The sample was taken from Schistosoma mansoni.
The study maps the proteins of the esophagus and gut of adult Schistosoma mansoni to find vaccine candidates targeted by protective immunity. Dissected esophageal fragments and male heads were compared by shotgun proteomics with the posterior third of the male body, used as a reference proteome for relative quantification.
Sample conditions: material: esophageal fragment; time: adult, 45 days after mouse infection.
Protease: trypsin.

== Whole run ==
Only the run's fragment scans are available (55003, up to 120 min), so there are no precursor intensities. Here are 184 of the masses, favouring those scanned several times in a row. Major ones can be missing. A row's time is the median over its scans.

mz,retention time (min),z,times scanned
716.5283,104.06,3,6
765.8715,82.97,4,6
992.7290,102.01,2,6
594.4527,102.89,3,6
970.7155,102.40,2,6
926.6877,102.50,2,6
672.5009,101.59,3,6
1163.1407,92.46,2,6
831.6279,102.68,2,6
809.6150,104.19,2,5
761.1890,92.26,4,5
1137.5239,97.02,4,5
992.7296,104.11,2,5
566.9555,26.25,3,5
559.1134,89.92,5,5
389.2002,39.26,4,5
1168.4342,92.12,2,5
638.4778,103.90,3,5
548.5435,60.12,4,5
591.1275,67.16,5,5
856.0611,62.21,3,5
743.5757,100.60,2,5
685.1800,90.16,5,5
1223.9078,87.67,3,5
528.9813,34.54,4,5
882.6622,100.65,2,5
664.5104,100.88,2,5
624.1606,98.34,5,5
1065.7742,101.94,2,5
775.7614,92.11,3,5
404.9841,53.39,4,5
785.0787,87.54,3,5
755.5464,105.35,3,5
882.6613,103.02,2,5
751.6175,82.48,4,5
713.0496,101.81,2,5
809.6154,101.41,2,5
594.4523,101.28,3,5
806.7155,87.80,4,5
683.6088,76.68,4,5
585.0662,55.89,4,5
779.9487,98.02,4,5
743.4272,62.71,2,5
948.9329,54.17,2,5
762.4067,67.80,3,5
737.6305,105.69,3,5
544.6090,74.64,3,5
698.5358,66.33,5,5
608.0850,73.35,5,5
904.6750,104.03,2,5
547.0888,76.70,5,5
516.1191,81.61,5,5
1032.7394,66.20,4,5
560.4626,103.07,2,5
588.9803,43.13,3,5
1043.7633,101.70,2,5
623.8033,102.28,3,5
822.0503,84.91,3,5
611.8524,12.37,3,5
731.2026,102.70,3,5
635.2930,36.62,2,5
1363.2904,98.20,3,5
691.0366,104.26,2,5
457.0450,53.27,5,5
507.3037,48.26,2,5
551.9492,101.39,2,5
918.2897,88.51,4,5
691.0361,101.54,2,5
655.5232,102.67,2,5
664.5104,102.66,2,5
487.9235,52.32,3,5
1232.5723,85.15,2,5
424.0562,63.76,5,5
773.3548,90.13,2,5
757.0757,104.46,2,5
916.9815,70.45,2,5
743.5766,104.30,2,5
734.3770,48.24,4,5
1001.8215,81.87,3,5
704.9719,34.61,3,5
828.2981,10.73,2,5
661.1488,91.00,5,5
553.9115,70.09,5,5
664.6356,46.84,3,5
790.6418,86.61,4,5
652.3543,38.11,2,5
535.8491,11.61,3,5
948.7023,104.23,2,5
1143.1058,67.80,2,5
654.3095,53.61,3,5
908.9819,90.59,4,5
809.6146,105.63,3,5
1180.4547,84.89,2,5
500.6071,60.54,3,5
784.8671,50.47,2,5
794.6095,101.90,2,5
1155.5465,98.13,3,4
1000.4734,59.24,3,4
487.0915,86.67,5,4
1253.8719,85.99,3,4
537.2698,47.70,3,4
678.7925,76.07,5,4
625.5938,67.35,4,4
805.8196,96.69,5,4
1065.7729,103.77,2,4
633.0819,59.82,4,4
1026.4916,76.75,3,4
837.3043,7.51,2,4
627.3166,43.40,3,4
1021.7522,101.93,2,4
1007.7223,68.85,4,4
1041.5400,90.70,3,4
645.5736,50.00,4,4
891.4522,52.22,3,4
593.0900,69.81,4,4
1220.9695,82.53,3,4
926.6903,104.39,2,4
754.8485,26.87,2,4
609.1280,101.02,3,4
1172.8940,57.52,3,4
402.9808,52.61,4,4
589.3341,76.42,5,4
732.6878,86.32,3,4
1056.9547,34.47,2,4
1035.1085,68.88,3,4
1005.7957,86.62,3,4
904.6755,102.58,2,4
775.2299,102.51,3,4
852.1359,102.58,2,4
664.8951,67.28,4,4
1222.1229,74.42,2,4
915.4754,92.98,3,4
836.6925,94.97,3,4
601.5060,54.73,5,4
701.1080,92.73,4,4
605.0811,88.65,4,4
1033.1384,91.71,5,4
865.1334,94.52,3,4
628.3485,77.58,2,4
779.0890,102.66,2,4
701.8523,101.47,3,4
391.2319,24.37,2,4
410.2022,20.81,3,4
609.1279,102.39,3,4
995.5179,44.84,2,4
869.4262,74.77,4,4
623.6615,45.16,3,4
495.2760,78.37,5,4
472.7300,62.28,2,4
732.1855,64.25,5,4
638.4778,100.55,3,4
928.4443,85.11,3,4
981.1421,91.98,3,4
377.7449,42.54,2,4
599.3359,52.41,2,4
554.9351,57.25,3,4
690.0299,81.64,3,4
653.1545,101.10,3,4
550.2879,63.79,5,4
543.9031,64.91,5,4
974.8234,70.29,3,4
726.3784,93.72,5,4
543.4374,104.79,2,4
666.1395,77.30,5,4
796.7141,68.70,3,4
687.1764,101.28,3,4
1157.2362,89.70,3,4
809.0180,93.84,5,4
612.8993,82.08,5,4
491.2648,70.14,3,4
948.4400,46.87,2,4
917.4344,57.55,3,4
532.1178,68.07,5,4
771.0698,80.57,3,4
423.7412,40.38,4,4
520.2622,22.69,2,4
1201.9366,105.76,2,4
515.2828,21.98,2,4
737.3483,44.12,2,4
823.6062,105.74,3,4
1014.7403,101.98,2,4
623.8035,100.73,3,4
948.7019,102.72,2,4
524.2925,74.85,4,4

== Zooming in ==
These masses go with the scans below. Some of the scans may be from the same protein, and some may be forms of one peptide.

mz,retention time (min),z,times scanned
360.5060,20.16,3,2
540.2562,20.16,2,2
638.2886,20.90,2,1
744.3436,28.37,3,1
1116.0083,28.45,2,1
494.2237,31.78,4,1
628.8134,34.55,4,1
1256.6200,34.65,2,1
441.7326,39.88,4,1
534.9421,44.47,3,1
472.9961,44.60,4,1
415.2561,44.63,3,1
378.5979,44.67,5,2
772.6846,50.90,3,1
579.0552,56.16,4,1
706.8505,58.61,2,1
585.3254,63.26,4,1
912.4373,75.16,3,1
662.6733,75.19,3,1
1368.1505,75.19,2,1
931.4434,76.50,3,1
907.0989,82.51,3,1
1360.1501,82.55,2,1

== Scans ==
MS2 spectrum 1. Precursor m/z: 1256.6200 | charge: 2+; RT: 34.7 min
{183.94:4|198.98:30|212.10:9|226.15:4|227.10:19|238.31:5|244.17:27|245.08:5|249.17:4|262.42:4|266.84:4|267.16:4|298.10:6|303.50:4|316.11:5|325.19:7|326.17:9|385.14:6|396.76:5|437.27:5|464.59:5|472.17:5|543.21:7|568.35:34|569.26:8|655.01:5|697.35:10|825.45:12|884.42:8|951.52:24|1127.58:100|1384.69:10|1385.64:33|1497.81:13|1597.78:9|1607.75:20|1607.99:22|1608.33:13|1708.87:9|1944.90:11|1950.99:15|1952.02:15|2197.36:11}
Proposed sequence: EDASSAPEVENKKPSFNNPNIPK - 90%
Assigned peaks: {"244.17": "y2", "568.35": "y5", "1127.58": "y10", "1497.81": "y13", "1952.02": "y17", "245.08": "b2", "316.11": "b3", "1385.64": "b13", "1944.90": "b18", "226.15": "y2-H2O", "298.10": "b3-H2O", "385.14": "b4-H2O", "472.17": "b5-H2O", "543.21": "b6-H2O", "212.10": "NP internal", "227.10": "PE internal", "325.19": "PNI internal", "326.17": "PEV internal", "569.26": "PEVEN internal", "697.35": "PEVENK internal"}

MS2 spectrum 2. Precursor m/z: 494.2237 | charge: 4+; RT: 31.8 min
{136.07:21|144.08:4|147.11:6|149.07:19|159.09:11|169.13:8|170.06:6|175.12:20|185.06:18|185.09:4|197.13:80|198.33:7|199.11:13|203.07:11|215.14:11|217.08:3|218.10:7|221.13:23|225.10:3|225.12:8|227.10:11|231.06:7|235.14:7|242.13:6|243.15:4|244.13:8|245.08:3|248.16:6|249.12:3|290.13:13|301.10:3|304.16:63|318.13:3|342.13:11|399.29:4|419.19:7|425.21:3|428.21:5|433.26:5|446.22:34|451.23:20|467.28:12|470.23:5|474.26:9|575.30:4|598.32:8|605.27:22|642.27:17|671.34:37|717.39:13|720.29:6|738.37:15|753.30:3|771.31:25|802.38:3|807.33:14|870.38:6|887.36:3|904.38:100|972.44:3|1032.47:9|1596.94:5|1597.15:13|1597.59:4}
Proposed sequence: EIDDPEDKKPSDWDER - 99%
Assigned peaks: {"175.12": "y1", "304.16": "y2", "419.19": "y3", "605.27": "y4", "720.29": "y5", "807.33": "y6", "904.38": "y7", "1032.47": "y8", "225.12": "b2-H2O", "215.14": "a2", "342.13": "DPE internal", "428.21": "KPSD internal", "470.23": "PEDK internal", "598.32": "PEDKK internal", "159.09": "imm(W)"}
Looks chimeric with: SKPVSIVEGC(cam)SYR [z=3] - y3 425.21, y5 642.27, y6 771.31, y7 870.38

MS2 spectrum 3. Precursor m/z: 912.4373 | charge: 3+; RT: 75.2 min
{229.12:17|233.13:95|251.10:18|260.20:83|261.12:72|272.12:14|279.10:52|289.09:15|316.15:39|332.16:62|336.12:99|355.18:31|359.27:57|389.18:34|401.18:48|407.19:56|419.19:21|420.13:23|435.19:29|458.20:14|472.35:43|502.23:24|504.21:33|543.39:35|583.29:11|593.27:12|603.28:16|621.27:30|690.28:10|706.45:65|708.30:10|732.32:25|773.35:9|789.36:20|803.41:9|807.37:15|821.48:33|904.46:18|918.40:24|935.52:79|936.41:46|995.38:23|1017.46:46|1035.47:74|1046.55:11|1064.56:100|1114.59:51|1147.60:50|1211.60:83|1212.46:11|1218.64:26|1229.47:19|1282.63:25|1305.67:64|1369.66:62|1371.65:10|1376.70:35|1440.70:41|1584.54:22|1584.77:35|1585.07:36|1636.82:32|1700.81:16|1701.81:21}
Proposed sequence: YDGVWSVEVPYASAM(ox)ENDYALVLK - 99%
Assigned peaks: {"260.20": "y2", "359.27": "y3", "472.35": "y4", "543.39": "y5", "706.45": "y6", "821.48": "y7", "935.52": "y8", "1064.56": "y9", "1211.60": "y10", "1282.63": "y11", "1369.66": "y12", "1440.70": "y13", "1700.81": "y15", "279.10": "b2", "336.12": "b3", "435.19": "b4", "621.27": "b5", "708.30": "b6", "807.37": "b7", "936.41": "b8", "1035.47": "b9", "1046.55": "y9-H2O", "1147.60": "y10-CH4SO", "1218.64": "y11-CH4SO", "1305.67": "y12-CH4SO", "1376.70": "y13-CH4SO", "1636.82": "y15-CH4SO", "690.28": "b6-H2O", "789.36": "b7-H2O", "918.40": "b8-H2O", "1017.46": "b9-H2O", "251.10": "a2", "407.19": "a4", "593.27": "a5", "229.12": "VE internal", "233.13": "PY-CO internal", "261.12": "PY internal", "272.12": "DGV internal", "316.15": "SVE internal", "332.16": "PYA internal", "419.19": "PYAS internal", "458.20": "DGVW internal", "502.23": "WSVE internal", "1701.81": "y15 isotope"}

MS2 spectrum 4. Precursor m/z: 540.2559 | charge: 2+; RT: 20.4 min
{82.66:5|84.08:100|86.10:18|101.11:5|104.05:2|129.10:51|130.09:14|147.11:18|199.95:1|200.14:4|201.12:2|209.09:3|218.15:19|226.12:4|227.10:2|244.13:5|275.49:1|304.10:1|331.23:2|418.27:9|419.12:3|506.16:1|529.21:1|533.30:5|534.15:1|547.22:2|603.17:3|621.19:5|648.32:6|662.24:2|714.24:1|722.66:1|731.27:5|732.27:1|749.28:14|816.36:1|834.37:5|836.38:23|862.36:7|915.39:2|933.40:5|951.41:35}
Proposed sequence: KDGMDDSIAK - 99%
Assigned peaks: {"147.11": "y1", "218.15": "y2", "331.23": "y3", "418.27": "y4", "533.30": "y5", "648.32": "y6", "836.38": "y8", "951.41": "y9", "244.13": "b2", "547.22": "b5", "662.24": "b6", "749.28": "b7", "862.36": "b8", "933.40": "b9", "129.10": "y1-H2O", "130.09": "y1-NH3", "200.14": "y2-H2O", "201.12": "y2-NH3", "226.12": "b2-H2O", "227.10": "b2-NH3", "529.21": "b5-H2O", "731.27": "b7-H2O", "915.39": "b9-H2O", "101.11": "a1", "834.37": "a8", "304.10": "DGM internal", "419.12": "DGMD internal", "84.08": "imm(K-NH3)", "86.10": "imm(L/I)", "104.05": "imm(M)"}

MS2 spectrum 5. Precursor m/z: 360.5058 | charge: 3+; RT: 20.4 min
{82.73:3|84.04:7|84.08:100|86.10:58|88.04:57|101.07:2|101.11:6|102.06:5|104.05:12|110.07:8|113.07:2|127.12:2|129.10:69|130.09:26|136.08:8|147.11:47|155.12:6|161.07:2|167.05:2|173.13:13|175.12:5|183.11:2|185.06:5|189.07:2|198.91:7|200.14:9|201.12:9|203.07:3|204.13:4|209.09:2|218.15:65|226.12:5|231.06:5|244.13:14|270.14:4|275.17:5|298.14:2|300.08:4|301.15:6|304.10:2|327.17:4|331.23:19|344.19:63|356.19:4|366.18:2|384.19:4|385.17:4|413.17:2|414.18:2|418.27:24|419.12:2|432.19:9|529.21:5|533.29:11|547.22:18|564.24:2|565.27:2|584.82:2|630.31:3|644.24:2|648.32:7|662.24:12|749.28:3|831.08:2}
Same neutral mass as scan 4, at another charge and at about the same time. The peaks in common include scan 4's b6, b7, y1, y2, y3, y4, y5 and y6.
Proposed sequence: KDGMDDSIAK - 99%
Assigned peaks: {"147.11": "y1", "218.15": "y2", "331.23": "y3", "418.27": "y4", "533.29": "y5", "648.32": "y6", "244.13": "b2", "301.15": "b3", "432.19": "b4", "547.22": "b5", "662.24": "b6", "749.28": "b7", "129.10": "y1-H2O", "130.09": "y1-NH3", "200.14": "y2-H2O", "201.12": "y2-NH3", "630.31": "y6-H2O", "226.12": "b2-H2O", "414.18": "b4-H2O", "529.21": "b5-H2O", "644.24": "b6-H2O", "101.11": "a1", "161.07": "GM-CO internal", "185.06": "DS-H2O internal", "189.07": "GM internal", "203.07": "DS internal", "231.06": "DD internal", "304.10": "DGM internal", "419.12": "DGMD internal", "84.08": "imm(K-NH3)", "86.10": "imm(L/I)", "88.04": "imm(D)", "104.05": "imm(M)"}

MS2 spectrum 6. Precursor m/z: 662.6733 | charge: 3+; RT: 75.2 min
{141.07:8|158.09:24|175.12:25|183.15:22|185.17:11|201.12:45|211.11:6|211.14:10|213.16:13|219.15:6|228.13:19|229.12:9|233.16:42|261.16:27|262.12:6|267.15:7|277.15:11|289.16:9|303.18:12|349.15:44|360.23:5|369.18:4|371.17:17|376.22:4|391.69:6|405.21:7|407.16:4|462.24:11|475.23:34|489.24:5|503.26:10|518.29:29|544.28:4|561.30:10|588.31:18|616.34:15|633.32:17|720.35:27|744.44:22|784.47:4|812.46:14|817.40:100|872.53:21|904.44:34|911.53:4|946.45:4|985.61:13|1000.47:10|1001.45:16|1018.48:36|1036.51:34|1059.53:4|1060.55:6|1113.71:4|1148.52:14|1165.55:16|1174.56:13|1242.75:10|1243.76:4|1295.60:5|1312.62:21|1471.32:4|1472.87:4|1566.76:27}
Proposed sequence: NAYLVLFFNSPSDITER - 99%
Assigned peaks: {"175.12": "y1", "405.21": "y3", "518.29": "y4", "633.32": "y5", "720.35": "y6", "817.40": "y7", "904.44": "y8", "1018.48": "y9", "1165.55": "y10", "1312.62": "y11", "349.15": "b3", "462.24": "b4", "561.30": "b5", "1000.47": "y9-H2O", "1001.45": "y9-NH3", "1148.52": "y10-NH3", "544.28": "b5-NH3", "158.09": "a2", "185.17": "LV-CO internal", "201.12": "DI-CO internal", "213.16": "LV internal", "229.12": "DI internal", "233.16": "LF-CO internal", "261.16": "LF internal", "262.12": "FN internal", "277.15": "YL internal", "360.23": "VLF internal", "376.22": "YLV internal"}

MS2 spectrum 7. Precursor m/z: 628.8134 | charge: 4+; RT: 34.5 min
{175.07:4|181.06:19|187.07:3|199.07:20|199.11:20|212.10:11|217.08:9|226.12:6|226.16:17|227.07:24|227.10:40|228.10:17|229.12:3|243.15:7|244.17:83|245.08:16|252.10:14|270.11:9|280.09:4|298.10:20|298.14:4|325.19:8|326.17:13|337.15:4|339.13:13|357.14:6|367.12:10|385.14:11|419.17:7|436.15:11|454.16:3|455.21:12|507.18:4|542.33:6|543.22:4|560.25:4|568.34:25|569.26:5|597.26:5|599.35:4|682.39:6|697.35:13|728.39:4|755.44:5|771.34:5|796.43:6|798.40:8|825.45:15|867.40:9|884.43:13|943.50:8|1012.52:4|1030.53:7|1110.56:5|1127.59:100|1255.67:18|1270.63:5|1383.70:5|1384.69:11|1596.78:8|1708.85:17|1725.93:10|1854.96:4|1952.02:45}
The same neutral mass as scan 1, at another charge and at about the same time. The peaks in common include scan 1's b2, y2, y5, y10 and y17.
Proposed sequence: EDASSAPEVENKKPSFNNPNIPK - 99%
Assigned peaks: {"244.17": "y2", "568.34": "y5", "682.39": "y6", "796.43": "y7", "943.50": "y8", "1030.53": "y9", "1127.59": "y10", "1255.67": "y11", "1725.93": "y15", "1854.96": "y16", "1952.02": "y17", "245.08": "b2", "226.16": "y2-H2O", "1012.52": "y9-H2O", "1110.56": "y10-NH3", "227.07": "b2-H2O", "298.10": "b3-H2O", "385.14": "b4-H2O", "217.08": "a2", "175.07": "SS internal", "187.07": "DA internal", "199.11": "PE-CO internal", "212.10": "NP internal", "227.10": "PE internal", "229.12": "EV internal", "243.15": "NK internal", "298.14": "APE internal", "325.19": "PNI internal", "326.17": "PEV internal", "455.21": "PEVE internal", "560.25": "PSFNN internal", "569.26": "PEVEN internal", "697.35": "PEVENK internal"}

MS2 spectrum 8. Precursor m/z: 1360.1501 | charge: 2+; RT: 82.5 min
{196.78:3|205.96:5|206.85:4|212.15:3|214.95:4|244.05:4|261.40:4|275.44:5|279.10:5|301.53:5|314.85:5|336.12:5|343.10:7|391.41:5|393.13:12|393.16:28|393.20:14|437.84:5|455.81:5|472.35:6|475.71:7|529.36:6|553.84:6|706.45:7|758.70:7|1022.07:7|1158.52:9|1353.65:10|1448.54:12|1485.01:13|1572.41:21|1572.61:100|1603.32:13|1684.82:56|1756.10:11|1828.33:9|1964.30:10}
Against scan 3, this peptide measures about 16.00 Da lighter. The peaks in common include scan 3's b2, b3, y4 and y6. Shifted by that mass: that scan's y12 to 1353.65, y15 to 1684.82.
Proposed sequence: YDGVWSVEVPYASAMENDYALVLK - 90%
Assigned peaks: {"472.35": "y4", "706.45": "y6", "1353.65": "y12", "1684.82": "y15", "279.10": "b2", "336.12": "b3"}

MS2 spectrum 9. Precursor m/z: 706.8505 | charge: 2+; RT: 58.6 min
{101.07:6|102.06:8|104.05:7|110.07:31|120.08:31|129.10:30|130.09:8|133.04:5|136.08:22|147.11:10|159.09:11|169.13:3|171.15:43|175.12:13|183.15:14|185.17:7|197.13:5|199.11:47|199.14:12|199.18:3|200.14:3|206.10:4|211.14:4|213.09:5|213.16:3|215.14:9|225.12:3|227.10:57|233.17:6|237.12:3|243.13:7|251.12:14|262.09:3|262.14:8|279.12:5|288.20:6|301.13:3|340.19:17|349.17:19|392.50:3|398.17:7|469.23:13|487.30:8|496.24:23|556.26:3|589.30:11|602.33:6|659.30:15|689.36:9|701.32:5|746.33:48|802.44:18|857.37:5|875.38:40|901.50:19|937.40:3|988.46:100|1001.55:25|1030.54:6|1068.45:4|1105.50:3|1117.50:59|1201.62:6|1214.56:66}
Proposed sequence: VVPELESYFSDK - 99%
Assigned peaks: {"147.11": "y1", "262.14": "y2", "349.17": "y3", "496.24": "y4", "659.30": "y5", "746.33": "y6", "875.38": "y7", "988.46": "y8", "1117.50": "y9", "1214.56": "y10", "199.14": "b2", "129.10": "y1-H2O", "130.09": "y1-NH3", "857.37": "y7-H2O", "171.15": "a2", "169.13": "VP-CO internal", "197.13": "VP internal", "199.11": "PE-CO internal", "215.14": "EL-CO internal", "225.12": "EL-H2O internal", "227.10": "PE internal", "243.13": "EL internal", "340.19": "PEL internal", "398.17": "SYF internal", "469.23": "PELE internal", "556.26": "PELES internal", "102.06": "imm(E)", "120.08": "imm(F)", "136.08": "imm(Y)"}

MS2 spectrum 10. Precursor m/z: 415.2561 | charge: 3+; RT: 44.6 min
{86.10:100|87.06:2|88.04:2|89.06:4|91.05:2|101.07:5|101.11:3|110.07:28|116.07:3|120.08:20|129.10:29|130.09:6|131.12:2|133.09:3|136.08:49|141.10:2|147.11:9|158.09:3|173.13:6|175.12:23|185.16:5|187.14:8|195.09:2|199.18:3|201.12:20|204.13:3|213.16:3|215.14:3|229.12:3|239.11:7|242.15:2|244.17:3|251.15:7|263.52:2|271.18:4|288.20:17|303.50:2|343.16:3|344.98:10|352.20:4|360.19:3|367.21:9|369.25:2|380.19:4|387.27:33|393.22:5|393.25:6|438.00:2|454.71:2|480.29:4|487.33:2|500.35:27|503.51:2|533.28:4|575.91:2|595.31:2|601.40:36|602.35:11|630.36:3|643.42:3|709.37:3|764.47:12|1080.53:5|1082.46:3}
Proposed sequence: KTHLYTLVLR - 99%
Assigned peaks: {"175.12": "y1", "288.20": "y2", "387.27": "y3", "500.35": "y4", "601.40": "y5", "764.47": "y6", "367.21": "b3", "480.29": "b4", "158.09": "y1-NH3", "271.18": "y2-NH3", "101.11": "a1", "185.16": "LV-CO internal", "187.14": "TL-CO internal", "213.16": "LV internal", "215.14": "TL internal", "239.11": "TH internal", "251.15": "HL internal", "352.20": "THL internal", "86.10": "imm(L/I)", "110.07": "imm(H)", "136.08": "imm(Y)"}

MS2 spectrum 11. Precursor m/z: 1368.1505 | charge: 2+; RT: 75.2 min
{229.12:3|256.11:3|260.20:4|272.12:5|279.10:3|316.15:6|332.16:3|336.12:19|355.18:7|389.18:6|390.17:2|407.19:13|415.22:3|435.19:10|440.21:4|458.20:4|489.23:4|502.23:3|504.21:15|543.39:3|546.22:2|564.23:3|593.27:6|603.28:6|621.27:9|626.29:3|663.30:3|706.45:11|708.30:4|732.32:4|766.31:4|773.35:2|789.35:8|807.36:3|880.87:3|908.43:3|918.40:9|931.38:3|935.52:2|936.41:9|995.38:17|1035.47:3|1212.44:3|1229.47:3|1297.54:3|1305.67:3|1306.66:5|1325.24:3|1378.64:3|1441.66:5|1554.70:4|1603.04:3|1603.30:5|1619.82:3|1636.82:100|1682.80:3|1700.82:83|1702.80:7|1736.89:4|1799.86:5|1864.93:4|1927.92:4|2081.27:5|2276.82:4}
Same neutral mass as scan 3, in a different charge state and at about the same time. The peaks in common include scan 3's b7, b8, b9, y2, y5, y6, y8 and y15.
Proposed sequence: YDGVWSVEVPYASAM(ox)ENDYALVLK - 99%
Assigned peaks: {"260.20": "y2", "543.39": "y5", "706.45": "y6", "935.52": "y8", "1700.82": "y15", "279.10": "b2", "336.12": "b3", "435.19": "b4", "621.27": "b5", "708.30": "b6", "807.36": "b7", "936.41": "b8", "1035.47": "b9", "1305.67": "y12-CH4SO", "1636.82": "y15-CH4SO", "1682.80": "y15-H2O", "1864.93": "y17-CH4SO", "789.35": "b7-H2O", "918.40": "b8-H2O", "407.19": "a4", "593.27": "a5", "272.12": "DGV internal", "316.15": "SVE internal", "332.16": "PYA internal", "415.22": "SVEV internal", "458.20": "DGVW internal", "489.23": "EVPY internal", "502.23": "WSVE internal"}

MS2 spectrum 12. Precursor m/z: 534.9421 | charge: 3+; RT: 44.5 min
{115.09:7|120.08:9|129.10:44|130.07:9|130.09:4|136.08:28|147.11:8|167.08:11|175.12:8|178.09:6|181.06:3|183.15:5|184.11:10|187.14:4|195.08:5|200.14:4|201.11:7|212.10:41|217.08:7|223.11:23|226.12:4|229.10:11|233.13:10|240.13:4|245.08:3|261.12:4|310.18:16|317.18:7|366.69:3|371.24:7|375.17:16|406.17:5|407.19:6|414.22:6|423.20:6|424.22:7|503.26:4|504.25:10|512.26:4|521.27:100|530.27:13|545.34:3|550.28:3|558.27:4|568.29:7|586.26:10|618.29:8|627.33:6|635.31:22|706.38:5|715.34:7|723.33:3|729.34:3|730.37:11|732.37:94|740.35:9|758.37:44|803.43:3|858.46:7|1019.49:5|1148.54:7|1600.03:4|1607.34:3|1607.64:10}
Proposed sequence: GKWSAPMIPNPNYK - 99%
Assigned peaks: {"147.11": "y1", "310.18": "y2", "424.22": "y3", "521.27": "y4", "635.31": "y5", "732.37": "y6", "366.69": "y6++", "530.27": "b5", "627.33": "b6", "758.37": "b7", "129.10": "y1-H2O", "130.09": "y1-NH3", "407.19": "y3-NH3", "503.26": "y4-H2O", "504.25": "y4-NH3", "618.29": "y5-NH3", "715.34": "y6-NH3", "512.26": "b5-H2O", "740.35": "b7-H2O", "730.37": "a7", "184.11": "PN-CO internal", "201.11": "PM-CO internal", "212.10": "PN internal", "229.10": "PM internal", "375.17": "PNY internal", "423.20": "PNPN internal", "586.26": "PNPNY internal", "136.08": "imm(Y)"}

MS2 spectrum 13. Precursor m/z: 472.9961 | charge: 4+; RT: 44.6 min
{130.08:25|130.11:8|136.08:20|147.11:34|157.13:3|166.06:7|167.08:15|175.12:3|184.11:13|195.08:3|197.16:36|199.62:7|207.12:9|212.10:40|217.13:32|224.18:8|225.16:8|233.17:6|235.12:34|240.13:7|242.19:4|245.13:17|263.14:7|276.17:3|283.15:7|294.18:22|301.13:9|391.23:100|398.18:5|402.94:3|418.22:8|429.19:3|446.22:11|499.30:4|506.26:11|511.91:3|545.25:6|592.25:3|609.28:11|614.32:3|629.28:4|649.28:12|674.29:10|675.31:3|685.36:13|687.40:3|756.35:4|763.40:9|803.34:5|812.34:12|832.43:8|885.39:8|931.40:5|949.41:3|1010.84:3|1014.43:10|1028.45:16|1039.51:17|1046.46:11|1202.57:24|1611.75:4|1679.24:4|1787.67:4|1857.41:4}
Proposed sequence: KIPNPHYFEEKDPFK - 99%
Assigned peaks: {"147.11": "y1", "294.18": "y2", "391.23": "y3", "506.26": "y4", "763.40": "y6", "1039.51": "y8", "1202.57": "y9", "242.19": "b2", "687.40": "b6", "130.08": "y1-NH3", "276.17": "y2-H2O", "224.18": "b2-H2O", "225.16": "b2-NH3", "398.18": "PHY internal", "446.22": "PNPH internal", "545.25": "PHYF internal", "609.28": "PNPHY internal", "674.29": "PHYFE internal", "756.35": "PNPHYF internal", "803.34": "PHYFEE internal", "136.08": "imm(Y)"}

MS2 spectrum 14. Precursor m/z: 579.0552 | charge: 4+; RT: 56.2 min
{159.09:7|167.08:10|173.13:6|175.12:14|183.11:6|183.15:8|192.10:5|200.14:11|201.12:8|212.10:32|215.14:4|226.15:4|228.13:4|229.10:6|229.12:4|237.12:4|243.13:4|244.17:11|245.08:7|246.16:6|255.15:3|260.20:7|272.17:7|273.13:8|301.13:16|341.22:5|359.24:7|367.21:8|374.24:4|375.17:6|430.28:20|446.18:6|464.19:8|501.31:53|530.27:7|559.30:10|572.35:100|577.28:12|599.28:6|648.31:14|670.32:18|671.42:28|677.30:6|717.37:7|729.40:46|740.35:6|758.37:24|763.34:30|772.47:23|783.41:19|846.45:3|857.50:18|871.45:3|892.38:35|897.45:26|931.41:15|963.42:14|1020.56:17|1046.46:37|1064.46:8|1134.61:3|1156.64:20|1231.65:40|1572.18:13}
Relative to scan 12, the neutral mass is about 710.39 Da heavier. The peaks in common include scan 12's b5 and b7. Moved by the same mass: that scan's y1 to 857.50 (y7 here), y2 to 1020.56 (y8 here), y3 to 1134.61 (y9 here), y4 to 1231.65 (y10 here).
Proposed sequence: GKWSAPMIPNPNYKGIWTPR - 99%
Assigned peaks: {"175.12": "y1", "272.17": "y2", "559.30": "y4", "729.40": "y6", "857.50": "y7", "1020.56": "y8", "1134.61": "y9", "1231.65": "y10", "530.27": "b5", "758.37": "b7", "871.45": "b8", "255.15": "y2-NH3", "740.35": "b7-H2O", "375.17": "PNY internal", "159.09": "imm(W)"}
Looks chimeric with: HYYLADEATVAAAIAR [z=3] - y2 246.16, b2 301.13, y3 359.24, y4 430.28, b3 464.19, y5 501.31, y6 572.35, b4 577.28, b5 648.31, y7 671.42, b6 763.34, y8 772.47, b7 892.38, b8 963.42, b9 1064.46

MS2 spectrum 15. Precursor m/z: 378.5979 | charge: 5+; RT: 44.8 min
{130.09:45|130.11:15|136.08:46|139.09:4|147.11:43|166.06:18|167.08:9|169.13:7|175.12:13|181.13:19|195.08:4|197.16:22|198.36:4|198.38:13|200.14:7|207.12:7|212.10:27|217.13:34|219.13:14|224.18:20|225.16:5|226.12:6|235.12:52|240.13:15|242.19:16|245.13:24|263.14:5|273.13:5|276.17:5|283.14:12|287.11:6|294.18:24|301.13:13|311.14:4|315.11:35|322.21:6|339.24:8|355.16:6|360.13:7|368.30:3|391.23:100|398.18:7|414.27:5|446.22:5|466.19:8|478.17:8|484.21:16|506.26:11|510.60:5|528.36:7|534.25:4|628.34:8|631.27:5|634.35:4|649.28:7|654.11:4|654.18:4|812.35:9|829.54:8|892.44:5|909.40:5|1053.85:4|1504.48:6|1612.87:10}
The same neutral mass as scan 13, at another charge and at about the same time. Recurring here: scan 13's b2, y1, y2, y3 and y4.
Proposed sequence: KIPNPHYFEEKDPFK - 99%
Assigned peaks: {"147.11": "y1", "294.18": "y2", "391.23": "y3", "506.26": "y4", "634.35": "y5", "892.44": "y7", "242.19": "b2", "339.24": "b3", "130.09": "y1-NH3", "276.17": "y2-H2O", "224.18": "b2-H2O", "225.16": "b2-NH3", "322.21": "b3-NH3", "398.18": "PHY internal", "446.22": "PNPH internal", "534.25": "FEEK internal", "136.08": "imm(Y)"}

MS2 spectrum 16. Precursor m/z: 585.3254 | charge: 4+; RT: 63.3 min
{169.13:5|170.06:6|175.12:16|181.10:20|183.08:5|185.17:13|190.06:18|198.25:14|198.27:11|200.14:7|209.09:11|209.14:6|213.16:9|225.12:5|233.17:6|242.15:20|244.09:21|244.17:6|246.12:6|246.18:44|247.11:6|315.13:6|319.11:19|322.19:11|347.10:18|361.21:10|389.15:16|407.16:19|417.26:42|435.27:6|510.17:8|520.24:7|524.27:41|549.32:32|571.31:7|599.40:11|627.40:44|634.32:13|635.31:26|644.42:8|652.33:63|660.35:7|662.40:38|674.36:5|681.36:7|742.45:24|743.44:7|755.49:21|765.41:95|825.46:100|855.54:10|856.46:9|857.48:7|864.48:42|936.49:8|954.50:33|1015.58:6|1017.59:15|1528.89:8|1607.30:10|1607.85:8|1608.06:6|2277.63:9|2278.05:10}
Proposed sequence: LFRPIKFDTNELVIQYDVK - 99%
Assigned peaks: {"246.18": "y2", "361.21": "y3", "524.27": "y4", "652.33": "y5", "765.41": "y6", "864.48": "y7", "571.31": "y14+++", "417.26": "b3", "627.40": "b5", "755.49": "b6", "1017.59": "b8", "681.36": "b11++", "634.32": "y5-H2O", "635.31": "y5-NH3", "233.17": "a2", "599.40": "a5", "185.17": "LV-CO internal", "213.16": "LV internal", "242.15": "IQ internal", "244.09": "NE internal", "407.16": "QYD internal", "520.24": "IQYD internal"}

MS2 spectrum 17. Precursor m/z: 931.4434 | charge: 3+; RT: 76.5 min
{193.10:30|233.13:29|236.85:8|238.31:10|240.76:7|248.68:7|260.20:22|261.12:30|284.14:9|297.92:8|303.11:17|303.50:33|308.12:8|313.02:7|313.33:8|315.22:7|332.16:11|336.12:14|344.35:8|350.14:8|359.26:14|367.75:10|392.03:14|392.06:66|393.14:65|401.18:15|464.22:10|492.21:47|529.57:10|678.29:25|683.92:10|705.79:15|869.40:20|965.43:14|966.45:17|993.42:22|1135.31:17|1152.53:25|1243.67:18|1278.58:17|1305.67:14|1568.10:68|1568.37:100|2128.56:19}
Proposed sequence: (cam)-YDGVWSVEVPYASAM(ox)ENDYALVLK - 35%
Assigned peaks: {"260.20": "y2", "359.26": "y3", "336.12": "b2", "393.14": "b3", "492.21": "b4", "678.29": "b5", "993.42": "b8", "1305.67": "y12-CH4SO", "193.10": "a1", "308.12": "a2", "464.22": "a4", "332.16": "PYA internal", "350.14": "DYA internal"}

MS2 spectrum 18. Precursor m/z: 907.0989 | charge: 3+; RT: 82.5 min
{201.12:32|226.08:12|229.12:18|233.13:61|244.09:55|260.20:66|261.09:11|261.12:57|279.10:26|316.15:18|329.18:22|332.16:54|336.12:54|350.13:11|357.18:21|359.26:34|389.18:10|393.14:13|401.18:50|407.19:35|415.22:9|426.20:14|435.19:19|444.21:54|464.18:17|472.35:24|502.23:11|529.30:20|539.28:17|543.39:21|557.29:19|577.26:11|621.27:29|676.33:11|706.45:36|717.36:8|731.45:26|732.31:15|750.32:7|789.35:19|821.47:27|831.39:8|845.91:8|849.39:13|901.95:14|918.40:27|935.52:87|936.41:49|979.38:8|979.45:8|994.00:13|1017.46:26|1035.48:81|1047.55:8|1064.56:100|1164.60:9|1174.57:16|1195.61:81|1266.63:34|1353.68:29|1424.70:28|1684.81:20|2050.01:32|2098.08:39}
Same neutral mass as scan 8, at another charge and at about the same time. Recurring here: that scan's b2, b3, y4, y6, y12 and y15.
Proposed sequence: YDGVWSVEVPYASAMENDYALVLK - 90%
Assigned peaks: {"260.20": "y2", "359.26": "y3", "472.35": "y4", "543.39": "y5", "706.45": "y6", "821.47": "y7", "935.52": "y8", "1064.56": "y9", "1195.61": "y10", "1266.63": "y11", "1353.68": "y12", "1424.70": "y13", "1684.81": "y15", "279.10": "b2", "336.12": "b3", "435.19": "b4", "621.27": "b5", "936.41": "b8", "1035.48": "b9", "1047.55": "y9-NH3", "261.09": "b2-H2O", "789.35": "b7-H2O", "918.40": "b8-H2O", "1017.46": "b9-H2O", "407.19": "a4", "226.08": "EN-H2O internal", "229.12": "VE internal", "233.13": "PY-CO internal", "244.09": "EN internal", "261.12": "PY internal", "316.15": "SVE internal", "332.16": "PYA internal", "350.13": "DYA internal", "393.14": "NDY internal", "415.22": "SVEV internal", "464.18": "NDYA internal", "502.23": "WSVE internal"}
Looks chimeric with: SLQDIIAILGM(ox)DELSEEDRLTVSR [z=3] - b2 201.12, b3 329.18, b4 444.21, b5 557.29, y6 731.45, y18 2050.01

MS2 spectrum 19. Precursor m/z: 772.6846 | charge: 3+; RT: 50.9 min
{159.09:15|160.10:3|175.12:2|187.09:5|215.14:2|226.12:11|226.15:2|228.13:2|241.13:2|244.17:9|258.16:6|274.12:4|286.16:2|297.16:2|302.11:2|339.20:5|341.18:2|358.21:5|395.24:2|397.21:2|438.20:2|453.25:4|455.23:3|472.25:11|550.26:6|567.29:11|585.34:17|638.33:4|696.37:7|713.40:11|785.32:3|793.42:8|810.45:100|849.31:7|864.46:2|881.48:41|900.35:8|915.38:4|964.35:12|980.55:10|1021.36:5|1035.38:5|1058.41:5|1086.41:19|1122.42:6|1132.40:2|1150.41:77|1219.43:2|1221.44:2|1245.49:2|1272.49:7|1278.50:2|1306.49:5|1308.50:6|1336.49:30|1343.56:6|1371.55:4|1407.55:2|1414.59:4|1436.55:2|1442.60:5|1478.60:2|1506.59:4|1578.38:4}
Proposed sequence: DWDREM(ox)DGEWVAPQINNPK - 99%
Assigned peaks: {"244.17": "y2", "358.21": "y3", "472.25": "y4", "585.34": "y5", "713.40": "y6", "810.45": "y7", "881.48": "y8", "980.55": "y9", "302.11": "b2", "849.31": "b6", "964.35": "b7", "1021.36": "b8", "1150.41": "b9", "1336.49": "b10", "1506.59": "b12", "226.15": "y2-H2O", "341.18": "y3-NH3", "455.23": "y4-NH3", "696.37": "y6-NH3", "793.42": "y7-NH3", "397.21": "y7-NH3++", "864.46": "y8-NH3", "785.32": "b6-CH4SO", "900.35": "b7-CH4SO", "1086.41": "b9-CH4SO", "1132.40": "b9-H2O", "1272.49": "b10-CH4SO", "1371.55": "b11-CH4SO", "1442.60": "b12-CH4SO", "274.12": "a2", "1122.42": "a9", "1308.50": "a10", "1478.60": "a12", "226.12": "PQ internal", "228.13": "IN internal", "258.16": "WV-CO internal", "286.16": "WV internal", "297.16": "APQ internal", "339.20": "PQI internal", "453.25": "PQIN internal", "567.29": "PQINN internal"}

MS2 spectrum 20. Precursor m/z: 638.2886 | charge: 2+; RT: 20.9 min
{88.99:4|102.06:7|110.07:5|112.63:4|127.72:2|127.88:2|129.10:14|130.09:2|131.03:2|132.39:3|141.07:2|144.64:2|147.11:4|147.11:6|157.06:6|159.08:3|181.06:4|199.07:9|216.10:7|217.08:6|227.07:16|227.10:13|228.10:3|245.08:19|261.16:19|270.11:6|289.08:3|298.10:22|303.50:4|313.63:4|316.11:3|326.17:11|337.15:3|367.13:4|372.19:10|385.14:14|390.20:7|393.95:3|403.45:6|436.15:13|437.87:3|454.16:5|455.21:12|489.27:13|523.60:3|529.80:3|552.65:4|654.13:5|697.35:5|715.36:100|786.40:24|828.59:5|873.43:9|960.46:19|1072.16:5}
Against scan 7, the neutral mass is about 1236.66 Da lighter. The peaks in common include that scan's b2. Shifted by that mass: scan 7's y15 to 489.27 (y4 here), y17 to 715.36 (y6 here).
Proposed sequence: EDASSAPEVENK - 99%
Assigned peaks: {"147.11": "y1", "261.16": "y2", "390.20": "y3", "489.27": "y4", "715.36": "y6", "786.40": "y7", "873.43": "y8", "960.46": "y9", "245.08": "b2", "316.11": "b3", "129.10": "y1-H2O", "130.09": "y1-NH3", "372.19": "y3-H2O", "697.35": "y6-H2O", "227.07": "b2-H2O", "298.10": "b3-H2O", "385.14": "b4-H2O", "102.06": "a1", "217.08": "a2", "141.07": "AS-H2O internal", "159.08": "AS internal", "227.10": "PE internal", "326.17": "PEV internal", "455.21": "PEVE internal"}

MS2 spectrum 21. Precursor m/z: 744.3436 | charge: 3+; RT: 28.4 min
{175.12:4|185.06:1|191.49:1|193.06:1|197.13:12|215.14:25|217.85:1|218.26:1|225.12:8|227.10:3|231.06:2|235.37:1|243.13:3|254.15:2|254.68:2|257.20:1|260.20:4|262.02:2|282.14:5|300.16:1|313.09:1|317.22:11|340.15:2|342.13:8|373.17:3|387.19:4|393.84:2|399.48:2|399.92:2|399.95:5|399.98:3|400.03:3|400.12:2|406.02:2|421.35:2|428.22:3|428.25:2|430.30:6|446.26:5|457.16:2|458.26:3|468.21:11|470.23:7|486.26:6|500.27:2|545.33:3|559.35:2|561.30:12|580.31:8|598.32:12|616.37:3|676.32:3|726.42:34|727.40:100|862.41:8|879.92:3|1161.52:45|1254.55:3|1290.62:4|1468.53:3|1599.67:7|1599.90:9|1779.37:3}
Against scan 2, this peptide measures about 257.14 Da heavier. Moved by the same mass: that scan's y2 to 561.30 (y4 here), y3 to 676.32 (y5 here), y4 to 862.41 (y6 here), y7 to 1161.52 (y9 here).
Proposed sequence: EIDDPEDKKPSDWDEREK - 90%
Assigned peaks: {"561.30": "y4", "676.32": "y5", "862.41": "y6", "1161.52": "y9", "879.92": "y14++", "243.13": "b2", "225.12": "b2-H2O", "340.15": "b3-H2O", "215.14": "a2", "342.13": "DPE internal", "373.17": "EDK internal", "428.22": "KPSD internal", "457.16": "DDPE internal", "470.23": "PEDK internal", "598.32": "PEDKK internal"}

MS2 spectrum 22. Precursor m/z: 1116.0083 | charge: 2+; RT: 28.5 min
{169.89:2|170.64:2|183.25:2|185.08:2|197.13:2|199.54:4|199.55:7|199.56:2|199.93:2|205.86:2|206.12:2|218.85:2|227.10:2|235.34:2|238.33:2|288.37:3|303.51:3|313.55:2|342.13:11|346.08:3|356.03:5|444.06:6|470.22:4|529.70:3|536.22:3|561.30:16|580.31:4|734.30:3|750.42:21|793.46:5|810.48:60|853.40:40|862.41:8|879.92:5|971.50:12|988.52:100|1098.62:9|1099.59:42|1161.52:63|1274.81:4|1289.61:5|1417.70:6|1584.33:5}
Same neutral mass as scan 21, at another charge and at about the same time. The peaks in common include scan 21's y4, y6, y9 and y14++.
Proposed sequence: EIDDPEDKKPSDWDEREK - 90%
Assigned peaks: {"561.30": "y4", "862.41": "y6", "1161.52": "y9", "1289.61": "y10", "1417.70": "y11", "879.92": "y14++", "342.13": "DPE internal", "470.22": "PEDK internal"}

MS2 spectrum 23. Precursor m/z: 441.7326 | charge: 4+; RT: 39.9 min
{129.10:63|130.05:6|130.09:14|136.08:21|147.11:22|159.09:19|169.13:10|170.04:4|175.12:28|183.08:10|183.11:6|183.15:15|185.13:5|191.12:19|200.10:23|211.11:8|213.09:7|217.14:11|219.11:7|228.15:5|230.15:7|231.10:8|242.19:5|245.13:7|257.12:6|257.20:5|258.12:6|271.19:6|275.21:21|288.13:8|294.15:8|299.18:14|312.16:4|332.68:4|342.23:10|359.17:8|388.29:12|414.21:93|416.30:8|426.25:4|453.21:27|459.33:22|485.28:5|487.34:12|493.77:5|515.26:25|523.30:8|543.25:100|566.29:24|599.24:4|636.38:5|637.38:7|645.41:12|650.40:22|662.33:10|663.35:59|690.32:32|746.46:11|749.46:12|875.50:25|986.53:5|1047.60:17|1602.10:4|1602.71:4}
Proposed sequence: RAADEFAQETWAIKK - 99%
Assigned peaks: {"147.11": "y1", "275.21": "y2", "388.29": "y3", "459.33": "y4", "645.41": "y5", "746.46": "y6", "875.50": "y7", "228.15": "b2", "299.18": "b3", "414.21": "b4", "543.25": "b5", "690.32": "b6", "129.10": "y1-H2O", "130.09": "y1-NH3", "257.20": "y2-H2O", "986.53": "y8-NH3", "493.77": "y8-NH3++", "271.19": "a3", "515.26": "a5", "662.33": "a6", "185.13": "AI internal", "191.12": "FA-CO internal", "200.10": "AQ internal", "213.09": "ET-H2O internal", "219.11": "FA internal", "231.10": "ET internal", "242.19": "IK internal", "258.12": "WA internal", "288.13": "TW internal", "359.17": "TWA internal", "159.09": "imm(W)"}

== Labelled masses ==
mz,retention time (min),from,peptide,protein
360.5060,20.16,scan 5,KDGMDDSIAK,SmIrV1 protein (Q04702)
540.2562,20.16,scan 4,KDGMDDSIAK,SmIrV1 protein (Q04702)
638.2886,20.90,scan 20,EDASSAPEVENK,SmIrV1 protein (Q04702)
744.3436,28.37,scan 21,EIDDPEDKKPSDWDEREK,SmIrV1 protein (Q04702)
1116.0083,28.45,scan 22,EIDDPEDKKPSDWDEREK,SmIrV1 protein (Q04702)
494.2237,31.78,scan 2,EIDDPEDKKPSDWDER,SmIrV1 protein (Q04702)
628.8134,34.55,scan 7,EDASSAPEVENKKPSFNNPNIPK,SmIrV1 protein (Q04702)
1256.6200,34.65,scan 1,EDASSAPEVENKKPSFNNPNIPK,SmIrV1 protein (Q04702)
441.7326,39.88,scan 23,RAADEFAQETWAIKK,SmIrV1 protein (Q04702)
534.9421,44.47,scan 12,GKWSAPMIPNPNYK,SmIrV1 protein (Q04702)
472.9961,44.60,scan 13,KIPNPHYFEEKDPFK,SmIrV1 protein (Q04702)
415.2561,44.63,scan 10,KTHLYTLVLR,SmIrV1 protein (Q04702)
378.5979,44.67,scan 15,KIPNPHYFEEKDPFK,SmIrV1 protein (Q04702)
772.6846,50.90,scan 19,DWDREM(ox)DGEWVAPQINNPK,SmIrV1 protein (Q04702)
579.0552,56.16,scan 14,GKWSAPMIPNPNYKGIWTPR,SmIrV1 protein (Q04702)
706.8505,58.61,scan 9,VVPELESYFSDK,SmIrV1 protein (Q04702)
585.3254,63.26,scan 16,LFRPIKFDTNELVIQYDVK,SmIrV1 protein (Q04702)
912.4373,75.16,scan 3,YDGVWSVEVPYASAM(ox)ENDYALVLK,SmIrV1 protein (Q04702)
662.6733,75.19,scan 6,NAYLVLFFNSPSDITER,SmIrV1 protein (Q04702)
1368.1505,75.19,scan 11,YDGVWSVEVPYASAM(ox)ENDYALVLK,SmIrV1 protein (Q04702)
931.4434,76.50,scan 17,(cam)-YDGVWSVEVPYASAM(ox)ENDYALVLK (only a guess),"SmIrV1 protein (Q04702), if the peptide is right"
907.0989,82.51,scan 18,YDGVWSVEVPYASAMENDYALVLK,SmIrV1 protein (Q04702)
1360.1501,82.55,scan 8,YDGVWSVEVPYASAMENDYALVLK,SmIrV1 protein (Q04702)

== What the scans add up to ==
- Scans 1, 2, 3, 4, 5, 6, 7, 8, 9, 10, 11, 12, 13, 14, 15, 16, 18, 19, 20, 21, 22 and 23: 15 peptides of SmIrV1 protein (Q04702). These scans cover residues 21-60, 68-101, 113-131, 200-221, 253-270, 319-337, 359-393 and 424-438 of its 582 residues. Scan 17 may belong here too.